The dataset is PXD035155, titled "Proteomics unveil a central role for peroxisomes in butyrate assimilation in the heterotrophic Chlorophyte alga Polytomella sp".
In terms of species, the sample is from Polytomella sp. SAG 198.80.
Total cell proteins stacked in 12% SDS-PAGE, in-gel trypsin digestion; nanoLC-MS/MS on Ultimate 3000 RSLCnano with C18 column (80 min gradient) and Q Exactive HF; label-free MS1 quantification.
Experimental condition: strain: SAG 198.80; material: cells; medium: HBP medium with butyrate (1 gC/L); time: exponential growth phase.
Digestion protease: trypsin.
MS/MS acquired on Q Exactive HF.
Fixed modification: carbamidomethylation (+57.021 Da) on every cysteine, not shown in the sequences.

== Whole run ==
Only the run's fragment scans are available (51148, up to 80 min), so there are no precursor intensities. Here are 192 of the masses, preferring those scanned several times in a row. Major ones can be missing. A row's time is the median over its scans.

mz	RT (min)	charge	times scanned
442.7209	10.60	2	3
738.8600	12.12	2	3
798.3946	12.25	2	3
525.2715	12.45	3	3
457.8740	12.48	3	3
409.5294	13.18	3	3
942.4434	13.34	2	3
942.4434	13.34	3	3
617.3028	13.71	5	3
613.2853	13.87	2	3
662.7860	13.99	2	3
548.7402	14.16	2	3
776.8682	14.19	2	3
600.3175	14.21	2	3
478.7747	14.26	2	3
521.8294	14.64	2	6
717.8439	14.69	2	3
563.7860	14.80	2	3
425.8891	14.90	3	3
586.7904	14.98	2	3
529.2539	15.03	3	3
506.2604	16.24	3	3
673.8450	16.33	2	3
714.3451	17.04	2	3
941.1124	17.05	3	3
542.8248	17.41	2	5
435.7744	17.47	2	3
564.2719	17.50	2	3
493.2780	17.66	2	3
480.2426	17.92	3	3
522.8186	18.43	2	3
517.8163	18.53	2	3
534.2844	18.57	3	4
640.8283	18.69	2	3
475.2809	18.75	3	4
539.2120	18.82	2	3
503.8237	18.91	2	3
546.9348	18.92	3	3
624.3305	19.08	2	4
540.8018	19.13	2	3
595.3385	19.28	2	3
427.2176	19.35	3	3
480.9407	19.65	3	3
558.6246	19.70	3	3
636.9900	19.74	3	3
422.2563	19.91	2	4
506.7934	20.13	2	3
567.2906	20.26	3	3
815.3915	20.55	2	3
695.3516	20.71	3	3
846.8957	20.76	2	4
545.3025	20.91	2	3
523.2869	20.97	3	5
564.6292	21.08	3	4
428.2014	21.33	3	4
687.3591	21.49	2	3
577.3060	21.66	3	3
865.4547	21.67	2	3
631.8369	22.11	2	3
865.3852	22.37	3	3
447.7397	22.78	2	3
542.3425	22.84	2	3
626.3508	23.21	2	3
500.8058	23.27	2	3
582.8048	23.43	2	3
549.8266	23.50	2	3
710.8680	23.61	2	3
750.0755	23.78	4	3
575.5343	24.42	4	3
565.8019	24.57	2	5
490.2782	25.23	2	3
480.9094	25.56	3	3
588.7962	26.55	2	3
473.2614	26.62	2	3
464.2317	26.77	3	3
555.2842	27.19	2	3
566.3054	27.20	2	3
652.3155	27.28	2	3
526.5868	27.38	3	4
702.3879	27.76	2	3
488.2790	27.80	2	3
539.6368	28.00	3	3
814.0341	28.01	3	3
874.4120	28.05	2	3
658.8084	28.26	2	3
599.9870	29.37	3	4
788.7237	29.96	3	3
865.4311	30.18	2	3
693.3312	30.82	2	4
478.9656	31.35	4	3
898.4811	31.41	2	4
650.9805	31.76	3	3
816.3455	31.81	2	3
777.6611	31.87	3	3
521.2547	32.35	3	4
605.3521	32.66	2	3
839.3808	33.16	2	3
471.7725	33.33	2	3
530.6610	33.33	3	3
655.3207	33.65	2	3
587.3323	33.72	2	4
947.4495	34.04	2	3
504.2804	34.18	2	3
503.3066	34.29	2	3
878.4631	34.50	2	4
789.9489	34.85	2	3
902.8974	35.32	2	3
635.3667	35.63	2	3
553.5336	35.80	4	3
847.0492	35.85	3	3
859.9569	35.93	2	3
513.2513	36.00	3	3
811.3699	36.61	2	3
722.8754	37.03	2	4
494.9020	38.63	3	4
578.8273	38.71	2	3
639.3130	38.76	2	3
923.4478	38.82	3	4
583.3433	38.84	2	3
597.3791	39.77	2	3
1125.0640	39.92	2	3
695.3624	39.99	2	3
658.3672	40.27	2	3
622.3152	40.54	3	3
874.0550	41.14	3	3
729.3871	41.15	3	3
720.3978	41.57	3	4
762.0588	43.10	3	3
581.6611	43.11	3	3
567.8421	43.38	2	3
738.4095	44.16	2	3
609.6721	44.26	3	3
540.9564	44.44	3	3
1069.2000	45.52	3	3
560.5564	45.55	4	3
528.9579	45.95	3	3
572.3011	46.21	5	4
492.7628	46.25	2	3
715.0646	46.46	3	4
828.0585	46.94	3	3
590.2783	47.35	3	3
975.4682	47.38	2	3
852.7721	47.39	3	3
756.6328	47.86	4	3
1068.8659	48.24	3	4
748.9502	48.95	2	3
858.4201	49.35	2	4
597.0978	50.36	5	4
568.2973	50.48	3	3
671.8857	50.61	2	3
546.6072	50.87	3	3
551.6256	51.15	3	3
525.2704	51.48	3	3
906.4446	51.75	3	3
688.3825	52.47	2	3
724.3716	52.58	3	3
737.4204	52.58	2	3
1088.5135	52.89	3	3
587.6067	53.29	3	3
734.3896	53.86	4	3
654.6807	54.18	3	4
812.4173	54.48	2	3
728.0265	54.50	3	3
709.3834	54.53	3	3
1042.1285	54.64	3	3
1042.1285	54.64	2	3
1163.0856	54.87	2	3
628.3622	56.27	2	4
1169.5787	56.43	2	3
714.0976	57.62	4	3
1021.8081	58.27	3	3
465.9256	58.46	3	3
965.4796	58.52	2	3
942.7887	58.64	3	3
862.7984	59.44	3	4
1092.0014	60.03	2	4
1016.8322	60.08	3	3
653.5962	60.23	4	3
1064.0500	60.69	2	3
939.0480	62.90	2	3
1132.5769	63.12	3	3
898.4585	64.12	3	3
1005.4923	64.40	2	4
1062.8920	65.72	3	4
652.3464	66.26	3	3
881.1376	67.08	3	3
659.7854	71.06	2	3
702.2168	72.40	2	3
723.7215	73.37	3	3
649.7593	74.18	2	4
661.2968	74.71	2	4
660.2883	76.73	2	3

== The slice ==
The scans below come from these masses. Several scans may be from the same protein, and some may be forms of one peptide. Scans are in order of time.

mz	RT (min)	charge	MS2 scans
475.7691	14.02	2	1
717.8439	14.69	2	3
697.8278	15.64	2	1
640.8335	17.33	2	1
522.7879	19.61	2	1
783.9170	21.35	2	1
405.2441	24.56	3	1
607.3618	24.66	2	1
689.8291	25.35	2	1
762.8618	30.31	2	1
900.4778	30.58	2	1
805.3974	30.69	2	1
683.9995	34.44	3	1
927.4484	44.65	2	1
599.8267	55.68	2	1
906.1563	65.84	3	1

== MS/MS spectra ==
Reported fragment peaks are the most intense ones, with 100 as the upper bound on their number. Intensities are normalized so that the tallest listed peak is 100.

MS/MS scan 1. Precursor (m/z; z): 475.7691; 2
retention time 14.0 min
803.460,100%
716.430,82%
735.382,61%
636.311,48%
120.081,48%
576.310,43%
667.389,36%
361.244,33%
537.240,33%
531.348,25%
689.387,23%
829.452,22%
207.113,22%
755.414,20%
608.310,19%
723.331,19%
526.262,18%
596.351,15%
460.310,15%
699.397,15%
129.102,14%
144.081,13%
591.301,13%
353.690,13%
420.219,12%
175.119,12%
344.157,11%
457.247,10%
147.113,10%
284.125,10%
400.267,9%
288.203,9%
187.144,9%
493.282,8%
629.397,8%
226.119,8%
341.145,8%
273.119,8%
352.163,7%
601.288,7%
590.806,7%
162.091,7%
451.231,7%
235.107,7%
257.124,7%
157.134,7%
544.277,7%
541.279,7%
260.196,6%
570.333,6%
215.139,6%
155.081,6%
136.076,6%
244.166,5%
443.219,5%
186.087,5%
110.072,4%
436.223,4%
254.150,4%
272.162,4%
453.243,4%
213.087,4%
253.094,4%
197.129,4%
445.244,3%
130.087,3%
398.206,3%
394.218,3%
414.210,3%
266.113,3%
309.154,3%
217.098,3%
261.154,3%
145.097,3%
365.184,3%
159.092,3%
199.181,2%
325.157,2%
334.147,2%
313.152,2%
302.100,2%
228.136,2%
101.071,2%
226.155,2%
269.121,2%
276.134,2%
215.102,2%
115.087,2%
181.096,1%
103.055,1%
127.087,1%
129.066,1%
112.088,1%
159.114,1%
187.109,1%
Call: FSGQAVTIK
Confidence: very high
From: 4-hydroxy-4-methyl-2-oxoglutarate aldolase (PPAR00522_LOCUS21019, A0A7S0VJ91, Polytomella parva)
Peak identities:
y8: 803.460
y7: 716.430
imm. F: 120.081
y3: 361.244
y5: 531.348
a2: 207.113
y4: 460.310
y7-17: 699.397
y1-18: 129.102
internal SGQA: 344.157
y1: 147.113
internal SGQ: 273.119
b2: 235.107
internal GQA: 257.124
y2: 260.196
internal AVT-18: 254.150
internal AVT: 272.162
y1-17: 130.087
b2-18: 217.098
imm. Q: 101.071
Probably co-isolated: GQVHDVVLVGGSTR, 3+, precursor 475.26. Ions: y1 175.119, b2 186.087, y4 420.219, b5 537.240, y6 576.310, b6 636.311, b7 735.382

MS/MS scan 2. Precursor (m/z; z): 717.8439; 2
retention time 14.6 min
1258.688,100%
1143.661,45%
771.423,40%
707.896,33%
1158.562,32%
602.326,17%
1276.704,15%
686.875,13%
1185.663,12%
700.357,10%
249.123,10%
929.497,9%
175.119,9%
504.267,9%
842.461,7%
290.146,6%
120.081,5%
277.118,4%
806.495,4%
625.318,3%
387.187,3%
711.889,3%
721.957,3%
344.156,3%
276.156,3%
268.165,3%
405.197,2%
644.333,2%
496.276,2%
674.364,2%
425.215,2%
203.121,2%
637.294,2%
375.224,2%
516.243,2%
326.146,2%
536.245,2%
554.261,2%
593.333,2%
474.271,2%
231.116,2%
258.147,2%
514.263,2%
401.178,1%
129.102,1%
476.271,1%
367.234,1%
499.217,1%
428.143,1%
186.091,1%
Call: FEGGDSAPAVVEEK
Confidence: very high
From: Cytochrome b5 heme-binding domain-containing protein (PPAR00522_LOCUS2311, A0A7S0ULC0, Polytomella parva)
Peak identities:
y7: 771.423
y12: 1158.562
a2: 249.123
y9: 929.497
y4: 504.267
y8: 842.461
imm. F: 120.081
b2: 277.118
internal PAVVEE: 625.318
y3-18: 387.187
y2: 276.156
internal PAV: 268.165
y3: 405.197
internal PAVVE: 496.276
y6: 674.364
y2-18: 258.147
y1-18: 129.102
internal PAVV: 367.234

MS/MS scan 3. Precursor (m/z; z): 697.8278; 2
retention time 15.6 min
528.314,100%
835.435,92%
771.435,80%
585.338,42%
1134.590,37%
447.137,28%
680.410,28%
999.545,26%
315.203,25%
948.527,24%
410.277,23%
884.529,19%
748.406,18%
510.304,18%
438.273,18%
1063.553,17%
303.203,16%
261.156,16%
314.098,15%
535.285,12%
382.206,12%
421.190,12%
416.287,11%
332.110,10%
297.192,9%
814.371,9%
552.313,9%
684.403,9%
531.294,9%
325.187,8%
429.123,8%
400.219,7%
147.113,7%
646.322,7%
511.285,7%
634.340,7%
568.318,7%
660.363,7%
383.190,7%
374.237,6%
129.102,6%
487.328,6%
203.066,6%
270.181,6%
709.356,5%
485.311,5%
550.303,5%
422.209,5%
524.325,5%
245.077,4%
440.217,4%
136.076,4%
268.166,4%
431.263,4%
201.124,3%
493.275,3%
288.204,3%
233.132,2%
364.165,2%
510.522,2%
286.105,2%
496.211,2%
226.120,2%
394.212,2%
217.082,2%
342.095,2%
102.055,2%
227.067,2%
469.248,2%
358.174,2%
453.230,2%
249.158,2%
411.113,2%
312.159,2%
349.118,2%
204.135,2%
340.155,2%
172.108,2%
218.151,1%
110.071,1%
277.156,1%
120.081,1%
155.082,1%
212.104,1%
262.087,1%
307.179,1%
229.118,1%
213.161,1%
Call: DSEDISNM(ox)AIGVK
Confidence: very high
From: 4-hydroxy-4-methyl-2-oxoglutarate aldolase (PPAR00522_LOCUS21019, A0A7S0VJ91, Polytomella parva)
Peak identities:
y8: 835.435
y8-64: 771.435
b4: 447.137
y10-64: 999.545
y9: 948.527
y7: 748.406
y10: 1063.553
y3: 303.203
b3-18: 314.098
y4: 416.287
b3: 332.110
y7-64: 684.403
b4-18: 429.123
y1: 147.113
y1-18: 129.102
y5: 487.328
b2: 203.066
internal IGV: 270.181
imm. E: 102.055
internal SNM(ox): 349.118

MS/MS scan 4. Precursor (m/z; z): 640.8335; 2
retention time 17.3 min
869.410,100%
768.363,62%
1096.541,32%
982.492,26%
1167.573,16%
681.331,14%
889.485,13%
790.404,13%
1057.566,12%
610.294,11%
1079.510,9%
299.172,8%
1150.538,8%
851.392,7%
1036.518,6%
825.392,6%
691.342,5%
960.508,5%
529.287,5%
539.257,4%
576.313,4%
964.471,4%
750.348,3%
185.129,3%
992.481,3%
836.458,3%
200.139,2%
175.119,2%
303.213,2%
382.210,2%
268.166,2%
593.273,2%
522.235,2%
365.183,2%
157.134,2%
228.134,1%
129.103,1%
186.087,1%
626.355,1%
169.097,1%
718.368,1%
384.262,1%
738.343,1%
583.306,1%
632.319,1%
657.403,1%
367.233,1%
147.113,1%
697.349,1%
Call: IANLTSAANSYR
Confidence: very high
From: Uncharacterized protein (PPAR00522_LOCUS2276, A0A7S0ULA3, Polytomella parva)
Peak identities:
y8: 869.410
y7: 768.363
y10: 1096.541
y9: 982.492
y11: 1167.573
y6: 681.331
y5: 610.294
y10-17: 1079.510
b3: 299.172
y11-17: 1150.538
y8-18: 851.392
y4: 539.257
y7-18: 750.348
b2: 185.129
internal NL-28: 200.139
y1: 175.119
y5-17: 593.273
y4-17: 522.235
a2: 157.134
internal NL: 228.134
internal AN: 186.087
b6-17: 583.306
prec-17^2: 632.319

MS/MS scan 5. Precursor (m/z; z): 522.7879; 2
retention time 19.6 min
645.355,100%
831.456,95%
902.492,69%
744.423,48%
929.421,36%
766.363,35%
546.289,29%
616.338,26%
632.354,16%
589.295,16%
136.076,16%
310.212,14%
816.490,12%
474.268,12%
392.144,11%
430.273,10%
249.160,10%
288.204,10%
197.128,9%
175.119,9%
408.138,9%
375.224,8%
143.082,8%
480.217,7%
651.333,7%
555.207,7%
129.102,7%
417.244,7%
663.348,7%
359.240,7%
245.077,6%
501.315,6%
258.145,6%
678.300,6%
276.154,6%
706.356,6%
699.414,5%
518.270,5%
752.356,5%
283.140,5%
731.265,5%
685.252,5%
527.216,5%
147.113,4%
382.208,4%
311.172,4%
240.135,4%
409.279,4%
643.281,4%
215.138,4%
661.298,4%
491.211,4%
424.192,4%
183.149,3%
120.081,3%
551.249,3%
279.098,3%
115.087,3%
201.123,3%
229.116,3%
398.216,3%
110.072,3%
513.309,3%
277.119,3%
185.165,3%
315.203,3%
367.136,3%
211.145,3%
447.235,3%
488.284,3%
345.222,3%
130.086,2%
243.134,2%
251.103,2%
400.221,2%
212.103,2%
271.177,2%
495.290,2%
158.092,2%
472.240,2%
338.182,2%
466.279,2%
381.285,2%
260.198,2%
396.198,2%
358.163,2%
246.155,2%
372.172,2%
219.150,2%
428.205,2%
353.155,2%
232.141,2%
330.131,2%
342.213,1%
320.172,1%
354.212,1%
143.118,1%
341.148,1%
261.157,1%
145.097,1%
Call: AAASVVEELR
Confidence: very high
From: Uncharacterized protein (PPAR00522_LOCUS16029, A0A6U0XHU4, Polytomella parva)
Peak identities:
y5: 645.355
y7: 831.456
y8: 902.492
y6: 744.423
y4: 546.289
y2: 288.204
y1: 175.119
b2: 143.082
y3: 417.244
internal ASV: 258.145
b4-18: 283.140
b5-18: 382.208
internal ASV-18: 240.135
internal EL-28: 215.138
a2: 115.087
internal EL: 243.134
b5: 400.221
y2-17: 271.177
y1-17: 158.092
internal VEE: 358.163

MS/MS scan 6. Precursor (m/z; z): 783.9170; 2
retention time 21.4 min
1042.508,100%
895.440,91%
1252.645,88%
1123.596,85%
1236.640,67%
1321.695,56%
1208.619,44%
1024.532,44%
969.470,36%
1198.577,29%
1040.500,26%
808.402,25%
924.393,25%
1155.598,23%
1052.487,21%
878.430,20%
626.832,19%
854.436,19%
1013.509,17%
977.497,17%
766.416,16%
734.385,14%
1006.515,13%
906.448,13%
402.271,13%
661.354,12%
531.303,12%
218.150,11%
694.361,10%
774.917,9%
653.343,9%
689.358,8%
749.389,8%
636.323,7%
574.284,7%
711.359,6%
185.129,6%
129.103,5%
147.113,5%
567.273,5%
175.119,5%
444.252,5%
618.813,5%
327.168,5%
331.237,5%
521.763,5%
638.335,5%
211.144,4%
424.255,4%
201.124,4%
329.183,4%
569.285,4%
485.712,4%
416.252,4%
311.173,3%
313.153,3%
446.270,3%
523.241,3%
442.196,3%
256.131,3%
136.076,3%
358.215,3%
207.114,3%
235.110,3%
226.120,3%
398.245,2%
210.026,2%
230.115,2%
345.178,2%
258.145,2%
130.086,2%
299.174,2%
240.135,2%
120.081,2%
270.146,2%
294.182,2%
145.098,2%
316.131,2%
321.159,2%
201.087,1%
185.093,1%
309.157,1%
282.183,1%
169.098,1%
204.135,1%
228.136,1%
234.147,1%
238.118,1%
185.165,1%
Call: IAEPLFSNYGGNKR selected as M+1
Confidence: high
From: 4-hydroxy-4-methyl-2-oxoglutarate aldolase (PPAR00522_LOCUS21019, A0A7S0VJ91, Polytomella parva)
Peak identities:
y9: 1042.508
y8: 895.440
y11: 1252.645
y7: 808.402
y10: 1155.598
y11^2: 626.832
b8-18: 854.436
y5: 531.303
y6: 694.361
b2: 185.129
y1: 175.119
y9^2: 521.763
y10-18^2: 569.285
imm. Y: 136.076
internal PLF: 358.215
imm. F: 120.081

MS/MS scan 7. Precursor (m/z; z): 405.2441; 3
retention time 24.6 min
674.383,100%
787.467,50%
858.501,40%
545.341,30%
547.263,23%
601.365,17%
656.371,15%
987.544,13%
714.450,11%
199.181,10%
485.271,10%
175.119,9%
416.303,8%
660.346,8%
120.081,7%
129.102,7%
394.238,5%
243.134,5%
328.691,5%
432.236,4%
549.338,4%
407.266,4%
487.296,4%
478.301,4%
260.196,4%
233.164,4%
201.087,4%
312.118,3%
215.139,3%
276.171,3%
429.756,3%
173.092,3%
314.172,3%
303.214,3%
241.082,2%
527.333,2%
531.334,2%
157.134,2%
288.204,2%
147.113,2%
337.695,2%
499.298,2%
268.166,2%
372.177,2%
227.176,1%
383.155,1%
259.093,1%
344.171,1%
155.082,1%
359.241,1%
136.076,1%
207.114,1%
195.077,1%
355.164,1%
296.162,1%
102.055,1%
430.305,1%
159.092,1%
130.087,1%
Call: ALEILELEKR
Confidence: high
From: Uncharacterized protein (PPAR00522_LOCUS11778, A0A7S0V2L8, Polytomella parva)
Peak identities:
y5: 674.383
y6: 787.467
y4: 545.341
y5-18: 656.371
internal IL-28: 199.181
y1: 175.119
y6^2: 394.238
internal LE: 243.134
y5-18^2: 328.691
internal LE-28: 215.139
b3: 314.172
y2: 303.214
y4-18: 527.333
a2: 157.134
y5^2: 337.695
internal ELE: 372.177
internal IL: 227.176
b3-18: 296.162
imm. E: 102.055

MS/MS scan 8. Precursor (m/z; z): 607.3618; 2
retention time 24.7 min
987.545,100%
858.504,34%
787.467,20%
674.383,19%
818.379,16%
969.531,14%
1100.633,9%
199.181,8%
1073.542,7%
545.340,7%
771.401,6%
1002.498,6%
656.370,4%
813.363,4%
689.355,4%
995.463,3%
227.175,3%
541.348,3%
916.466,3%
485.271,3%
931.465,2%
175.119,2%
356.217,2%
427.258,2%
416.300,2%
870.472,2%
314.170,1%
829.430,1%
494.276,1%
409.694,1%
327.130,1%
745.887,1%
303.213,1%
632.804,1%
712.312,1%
Same neutral mass as scan 7, at another charge and at about the same time. The peaks in common include scan 7's b3, y1, y2, y4, y5 and y6.
Call: ALEILELEKR
Confidence: very high
From: Uncharacterized protein (PPAR00522_LOCUS11778, A0A7S0V2L8, Polytomella parva)
Peak identities:
y6: 787.467
y5: 674.383
y4: 545.340
y5-18: 656.370
y1: 175.119
b4: 427.258
b3: 314.170
y2: 303.213

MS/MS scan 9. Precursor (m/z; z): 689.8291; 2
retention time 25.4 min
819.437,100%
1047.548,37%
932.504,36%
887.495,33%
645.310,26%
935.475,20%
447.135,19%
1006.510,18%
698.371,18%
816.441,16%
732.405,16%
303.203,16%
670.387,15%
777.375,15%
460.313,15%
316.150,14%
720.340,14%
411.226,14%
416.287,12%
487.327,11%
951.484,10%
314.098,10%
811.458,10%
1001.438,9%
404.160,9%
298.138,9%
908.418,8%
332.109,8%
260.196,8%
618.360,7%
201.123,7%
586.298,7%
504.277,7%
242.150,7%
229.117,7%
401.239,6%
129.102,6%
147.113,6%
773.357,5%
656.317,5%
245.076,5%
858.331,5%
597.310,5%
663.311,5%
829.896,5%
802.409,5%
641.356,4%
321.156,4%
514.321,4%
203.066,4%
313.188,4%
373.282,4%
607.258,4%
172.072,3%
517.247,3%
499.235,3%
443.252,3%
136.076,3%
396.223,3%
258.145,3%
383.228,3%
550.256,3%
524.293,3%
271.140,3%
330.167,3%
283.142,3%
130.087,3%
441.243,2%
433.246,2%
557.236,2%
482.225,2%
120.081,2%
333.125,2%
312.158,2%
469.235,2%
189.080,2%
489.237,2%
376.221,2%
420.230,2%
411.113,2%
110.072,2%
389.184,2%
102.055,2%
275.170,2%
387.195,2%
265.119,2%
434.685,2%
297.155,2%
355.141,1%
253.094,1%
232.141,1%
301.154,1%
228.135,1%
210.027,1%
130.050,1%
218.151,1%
Against scan 3, this peptide measures about 16.00 Da lighter. The peaks in common include that scan's b2, b3, b4, y1, y3, y4 and y5. Moved by the same mass: scan 3's y7 to 732.405, y8 to 819.437, y10 to 1047.548.
Call: DSEDISNMAIGVK
Confidence: very high
From: 4-hydroxy-4-methyl-2-oxoglutarate aldolase (PPAR00522_LOCUS21019, A0A7S0VJ91, Polytomella parva)
Peak identities:
y8: 819.437
y10: 1047.548
b4: 447.135
y7: 732.405
y3: 303.203
internal DIS: 316.150
y4: 416.287
y5: 487.327
b3-18: 314.098
internal SNMA: 404.160
internal DIS-18: 298.138
b3: 332.109
y6: 618.360
internal AIG: 242.150
y1-18: 129.102
y1: 147.113
y8-17: 802.409
b2: 203.066
y1-17: 130.087
internal SNM: 333.125
imm. E: 102.055

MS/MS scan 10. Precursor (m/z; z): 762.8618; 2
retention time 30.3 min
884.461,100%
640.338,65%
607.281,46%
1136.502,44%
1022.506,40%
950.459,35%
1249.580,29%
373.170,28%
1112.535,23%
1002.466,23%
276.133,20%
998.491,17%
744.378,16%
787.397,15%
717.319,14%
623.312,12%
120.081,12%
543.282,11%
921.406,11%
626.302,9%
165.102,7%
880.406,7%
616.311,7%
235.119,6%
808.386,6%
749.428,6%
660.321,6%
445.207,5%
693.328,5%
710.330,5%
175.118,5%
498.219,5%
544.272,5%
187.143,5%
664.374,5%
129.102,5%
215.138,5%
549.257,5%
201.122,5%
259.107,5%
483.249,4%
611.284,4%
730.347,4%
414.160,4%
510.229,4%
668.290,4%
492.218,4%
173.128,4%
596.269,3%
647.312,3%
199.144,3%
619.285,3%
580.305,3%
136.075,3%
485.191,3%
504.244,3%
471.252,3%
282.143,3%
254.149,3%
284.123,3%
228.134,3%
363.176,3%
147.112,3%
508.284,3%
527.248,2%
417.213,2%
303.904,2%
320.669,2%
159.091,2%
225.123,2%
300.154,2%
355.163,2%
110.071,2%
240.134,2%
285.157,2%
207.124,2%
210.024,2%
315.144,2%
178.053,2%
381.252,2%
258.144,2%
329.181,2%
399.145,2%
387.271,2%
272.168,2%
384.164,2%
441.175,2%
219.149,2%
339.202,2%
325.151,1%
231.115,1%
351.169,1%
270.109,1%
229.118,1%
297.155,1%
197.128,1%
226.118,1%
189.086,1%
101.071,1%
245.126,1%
Call: FQINTWQPHPGEA
Confidence: high
From: Uncharacterized protein (PPAR00522_LOCUS2276, A0A7S0ULA3, Polytomella parva)
Peak identities:
y6: 607.281
y10: 1136.502
y11: 1249.580
y4: 373.170
b2: 276.133
y7-18: 717.319
imm. F: 120.081
y8: 921.406
b10-18^2: 616.311
internal WQPH: 549.257
b2-17: 259.107
y5: 510.229
y5-18: 492.218
internal PGE: 284.123
internal QPH: 363.176
imm. W: 159.091
y4-18: 355.163
imm. H: 110.071
internal INT: 329.181
imm. Q: 101.071

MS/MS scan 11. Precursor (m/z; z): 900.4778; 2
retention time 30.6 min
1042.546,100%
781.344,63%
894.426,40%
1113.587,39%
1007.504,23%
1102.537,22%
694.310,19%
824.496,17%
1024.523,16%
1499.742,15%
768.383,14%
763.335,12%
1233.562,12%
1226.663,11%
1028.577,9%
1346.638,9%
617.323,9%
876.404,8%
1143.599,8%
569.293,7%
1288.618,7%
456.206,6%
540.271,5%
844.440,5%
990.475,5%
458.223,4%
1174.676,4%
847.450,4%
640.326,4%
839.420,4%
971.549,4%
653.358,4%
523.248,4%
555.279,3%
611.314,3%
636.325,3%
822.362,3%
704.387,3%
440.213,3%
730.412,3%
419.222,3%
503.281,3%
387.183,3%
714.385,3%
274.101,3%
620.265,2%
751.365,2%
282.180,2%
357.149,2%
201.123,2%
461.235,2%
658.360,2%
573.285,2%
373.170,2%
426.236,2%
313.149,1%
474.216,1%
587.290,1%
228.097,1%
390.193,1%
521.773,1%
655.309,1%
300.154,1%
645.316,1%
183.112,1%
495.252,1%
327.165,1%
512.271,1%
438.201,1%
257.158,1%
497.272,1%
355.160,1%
Call: VTVSGELAPTNLNLDQK selected as M+1
Confidence: very high
From: Uncharacterized protein (PPAR00522_LOCUS2276, A0A7S0ULA3, Polytomella parva)
Peak identities:
y9: 1042.546
y10: 1113.587
y9-18: 1024.523
y14: 1499.742
y11: 1226.663
y5: 617.323
internal PTNLN: 540.271
y7: 844.440
internal PTNLNL: 653.358
b6-18: 555.279
y6: 730.412
y4: 503.281
internal SGEL: 387.183
internal SGE: 274.101
b3-18: 282.180
b2: 201.123
b6: 573.285
y3-17: 373.170
b5-18: 426.236
internal PTN: 313.149
y3: 390.193
y9^2: 521.773
internal GEL: 300.154
b2-18: 183.112
y2-18: 257.158

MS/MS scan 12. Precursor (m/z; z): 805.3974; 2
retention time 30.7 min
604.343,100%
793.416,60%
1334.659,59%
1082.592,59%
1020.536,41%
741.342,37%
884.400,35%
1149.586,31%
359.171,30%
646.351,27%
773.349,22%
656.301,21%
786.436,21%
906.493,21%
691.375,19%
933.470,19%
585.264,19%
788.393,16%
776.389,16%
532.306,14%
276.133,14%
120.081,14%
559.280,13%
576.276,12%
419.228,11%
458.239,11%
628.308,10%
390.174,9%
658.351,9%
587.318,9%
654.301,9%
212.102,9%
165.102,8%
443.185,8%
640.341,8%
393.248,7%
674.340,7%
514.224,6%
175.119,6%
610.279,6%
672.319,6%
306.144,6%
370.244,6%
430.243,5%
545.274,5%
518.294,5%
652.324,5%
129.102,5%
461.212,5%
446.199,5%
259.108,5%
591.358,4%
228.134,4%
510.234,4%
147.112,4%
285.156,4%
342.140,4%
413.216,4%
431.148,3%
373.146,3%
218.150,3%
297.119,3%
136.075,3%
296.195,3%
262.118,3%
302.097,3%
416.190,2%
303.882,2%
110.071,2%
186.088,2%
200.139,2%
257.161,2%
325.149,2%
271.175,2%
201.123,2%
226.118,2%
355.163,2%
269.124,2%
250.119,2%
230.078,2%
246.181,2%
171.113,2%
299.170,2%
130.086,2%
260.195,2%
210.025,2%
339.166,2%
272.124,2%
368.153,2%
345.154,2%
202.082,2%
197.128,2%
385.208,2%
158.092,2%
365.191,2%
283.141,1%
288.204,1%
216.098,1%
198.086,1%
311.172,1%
Call: FQNAENIFNSNIAK
Confidence: very high
From: Uncharacterized protein (PPAR00522_LOCUS16029, A0A6U0XHU4, Polytomella parva)
Peak identities:
y7: 793.416
y12: 1334.659
y9: 1020.536
y10: 1149.586
y6: 646.351
y8: 906.493
y7-17: 776.389
y5: 532.306
b2: 276.133
imm. F: 120.081
b3: 390.174
internal QNAE: 443.185
y1-18: 129.102
b4: 461.212
b2-17: 259.108
y1: 147.112
b3-17: 373.146
y2: 218.150
y2-18: 200.139
y2-17: 201.123
internal NIA: 299.170
y1-17: 130.086

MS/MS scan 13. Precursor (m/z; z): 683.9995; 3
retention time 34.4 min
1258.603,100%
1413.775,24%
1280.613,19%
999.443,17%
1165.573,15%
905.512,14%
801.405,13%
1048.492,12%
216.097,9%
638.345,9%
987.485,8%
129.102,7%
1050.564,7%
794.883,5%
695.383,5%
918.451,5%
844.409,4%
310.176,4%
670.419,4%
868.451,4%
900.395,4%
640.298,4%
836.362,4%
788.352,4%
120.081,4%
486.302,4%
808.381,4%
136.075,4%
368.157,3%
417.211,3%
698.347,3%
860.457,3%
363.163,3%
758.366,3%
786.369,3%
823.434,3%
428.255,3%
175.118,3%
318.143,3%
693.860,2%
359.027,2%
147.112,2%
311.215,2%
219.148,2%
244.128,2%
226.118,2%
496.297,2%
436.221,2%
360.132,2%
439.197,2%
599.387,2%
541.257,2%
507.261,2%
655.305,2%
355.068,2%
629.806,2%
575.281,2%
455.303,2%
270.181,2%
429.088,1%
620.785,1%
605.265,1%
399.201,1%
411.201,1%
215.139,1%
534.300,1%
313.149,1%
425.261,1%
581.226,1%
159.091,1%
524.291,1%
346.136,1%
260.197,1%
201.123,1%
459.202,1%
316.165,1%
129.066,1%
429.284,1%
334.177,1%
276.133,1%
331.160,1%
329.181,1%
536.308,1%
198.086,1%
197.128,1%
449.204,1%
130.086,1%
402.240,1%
Call: TNFVSDKPSSWYSQLYK
Confidence: very high
From: 1-(5-phosphoribosyl)-5-[(5-phosphoribosylamino)methylideneamino] imidazole-4-carboxamide isomerase HISN3, chloroplastic (PPAR00522_LOCUS1369, A0A7S0YA08, Polytomella parva)
Peak identities:
y10: 1258.603
y6: 801.405
b2: 216.097
y5: 638.345
y7: 987.485
y1-18: 129.102
y13^2: 794.883
y14^2: 844.409
y2: 310.176
imm. F: 120.081
imm. Y: 136.075
b3: 363.163
y13-17^2: 786.369
y11^2: 693.860
y1: 147.112
internal DK: 244.128
b8-18^2: 436.221
y10^2: 629.806
y4-17: 534.300
internal SDK-18: 313.149
imm. W: 159.091
b3-17: 346.136
internal SDK: 331.160
internal SQL: 329.181
b2-18: 198.086
internal FVSD: 449.204
y1-17: 130.086

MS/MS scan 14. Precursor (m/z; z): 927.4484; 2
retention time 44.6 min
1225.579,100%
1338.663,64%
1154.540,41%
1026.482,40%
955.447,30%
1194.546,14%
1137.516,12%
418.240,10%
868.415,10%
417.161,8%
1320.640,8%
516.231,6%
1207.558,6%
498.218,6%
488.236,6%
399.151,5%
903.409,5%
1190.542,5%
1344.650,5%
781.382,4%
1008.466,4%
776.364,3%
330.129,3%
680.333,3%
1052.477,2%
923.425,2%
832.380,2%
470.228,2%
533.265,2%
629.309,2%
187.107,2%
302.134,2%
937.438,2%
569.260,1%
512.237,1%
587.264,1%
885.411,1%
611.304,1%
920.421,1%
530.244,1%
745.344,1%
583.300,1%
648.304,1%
Call: SVDDVIAQASSTFDSGVR
Confidence: very high
From: Uncharacterized protein (PPAR00522_LOCUS16029, A0A6U0XHU4, Polytomella parva)
Peak identities:
y12: 1225.579
y13: 1338.663
y11: 1154.540
y10: 1026.482
y9: 955.447
y11-17: 1137.516
y4: 418.240
y8: 868.415
b4: 417.161
y13-18: 1320.640
b5: 516.231
y12-18: 1207.558
b5-18: 498.218
a5: 488.236
b4-18: 399.151
y7: 781.382
y10-18: 1008.466
internal VDD: 330.129
y6: 680.333
y5: 533.265
b6: 629.309
b2: 187.107
b3: 302.134
y9-18: 937.438
y11-17^2: 569.260
b6-18: 611.304

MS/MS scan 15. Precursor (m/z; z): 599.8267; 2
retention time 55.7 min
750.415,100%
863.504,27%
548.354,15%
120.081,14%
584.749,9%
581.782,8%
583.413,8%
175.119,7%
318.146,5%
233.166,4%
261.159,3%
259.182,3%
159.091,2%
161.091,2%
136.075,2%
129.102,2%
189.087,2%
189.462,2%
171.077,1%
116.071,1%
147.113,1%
Call: TSFLSDFLLR
Confidence: very high
From: UBX domain-containing protein (PPAR00522_LOCUS1003, A0A7S0UJM2, Polytomella parva)
Peak identities:
y6: 750.415
y7: 863.504
y4: 548.354
imm. F: 120.081
y1: 175.119
b3-18: 318.146
internal FL-28: 233.166
internal FL: 261.159
a2: 161.091
b2: 189.087
b2-18: 171.077

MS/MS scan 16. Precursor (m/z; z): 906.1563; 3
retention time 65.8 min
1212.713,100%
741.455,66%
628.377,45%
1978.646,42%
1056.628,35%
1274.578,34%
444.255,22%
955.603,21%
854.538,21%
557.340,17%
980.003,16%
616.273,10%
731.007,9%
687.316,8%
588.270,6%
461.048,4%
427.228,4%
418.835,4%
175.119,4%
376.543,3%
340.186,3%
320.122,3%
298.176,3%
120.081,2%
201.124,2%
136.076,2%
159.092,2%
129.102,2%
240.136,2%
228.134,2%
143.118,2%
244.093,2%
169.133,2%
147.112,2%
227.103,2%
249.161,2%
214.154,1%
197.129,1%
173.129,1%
Call: WSIDNPEISYSVLGVTTILALPATR
Confidence: high
From: Uncharacterized protein (PPAR00522_LOCUS16029, A0A6U0XHU4, Polytomella parva)
Peak identities:
y12: 1212.713
y7: 741.455
y6: 628.377
y10: 1056.628
b11-18: 1274.578
y4: 444.255
y9: 955.603
y8: 854.538
y5: 557.340
b5: 616.273
y4-17: 427.228
y1: 175.119
internal PEI: 340.186
internal SI: 201.124
imm. Y: 136.076
imm. W: 159.092
internal PE: 227.103
internal SI-28: 173.129

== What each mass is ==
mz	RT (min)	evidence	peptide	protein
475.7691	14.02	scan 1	FSGQAVTIK	4-hydroxy-4-methyl-2-oxoglutarate aldolase (A0A7S0VJ91)
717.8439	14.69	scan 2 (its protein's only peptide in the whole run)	FEGGDSAPAVVEEK	Cytochrome b5 heme-binding domain-containing protein (A0A7S0ULC0) (rests on one peptide)
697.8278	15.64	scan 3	DSEDISNM(ox)AIGVK	4-hydroxy-4-methyl-2-oxoglutarate aldolase (A0A7S0VJ91)
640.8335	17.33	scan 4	IANLTSAANSYR	Uncharacterized protein (A0A7S0ULA3)
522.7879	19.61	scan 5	AAASVVEELR	Uncharacterized protein (A0A6U0XHU4)
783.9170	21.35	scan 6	IAEPLFSNYGGNKR selected as M+1	4-hydroxy-4-methyl-2-oxoglutarate aldolase (A0A7S0VJ91)
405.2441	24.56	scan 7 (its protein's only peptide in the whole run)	ALEILELEKR	Uncharacterized protein (A0A7S0V2L8) (rests on one peptide)
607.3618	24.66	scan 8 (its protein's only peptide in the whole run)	ALEILELEKR	Uncharacterized protein (A0A7S0V2L8) (rests on one peptide)
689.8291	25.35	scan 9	DSEDISNMAIGVK	4-hydroxy-4-methyl-2-oxoglutarate aldolase (A0A7S0VJ91)
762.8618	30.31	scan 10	FQINTWQPHPGEA	Uncharacterized protein (A0A7S0ULA3)
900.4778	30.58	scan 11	VTVSGELAPTNLNLDQK selected as M+1	Uncharacterized protein (A0A7S0ULA3)
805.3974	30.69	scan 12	FQNAENIFNSNIAK	Uncharacterized protein (A0A6U0XHU4)
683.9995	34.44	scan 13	TNFVSDKPSSWYSQLYK	1-(5-phosphoribosyl)-5-[(5-phosphoribosylamino)methylideneamino] imidazole-4-carboxamide isomerase HISN3, chloroplastic (A0A7S0YA08)
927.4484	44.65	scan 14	SVDDVIAQASSTFDSGVR	Uncharacterized protein (A0A6U0XHU4)
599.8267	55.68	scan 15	TSFLSDFLLR	UBX domain-containing protein (A0A7S0UJM2)
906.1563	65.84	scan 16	WSIDNPEISYSVLGVTTILALPATR	Uncharacterized protein (A0A6U0XHU4)

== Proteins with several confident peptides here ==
- Scans 1, 3, 6 and 9: 3 peptides of 4-hydroxy-4-methyl-2-oxoglutarate aldolase (PPAR00522_LOCUS21019, A0A7S0VJ91, Polytomella parva). These scans cover residues 31-53 and 112-124 of its 174 residues.
- Scans 4, 10 and 11: 3 peptides of Uncharacterized protein (PPAR00522_LOCUS2276, A0A7S0ULA3, Polytomella parva). These scans cover residues 69-80, 133-149 and 220-232 of its 232 residues.
- Scans 5, 12, 14 and 16: 4 peptides of Uncharacterized protein (PPAR00522_LOCUS16029, A0A6U0XHU4, Polytomella parva). These scans cover residues 19-36, 95-119, 130-143 and 199-208 of its 249 residues.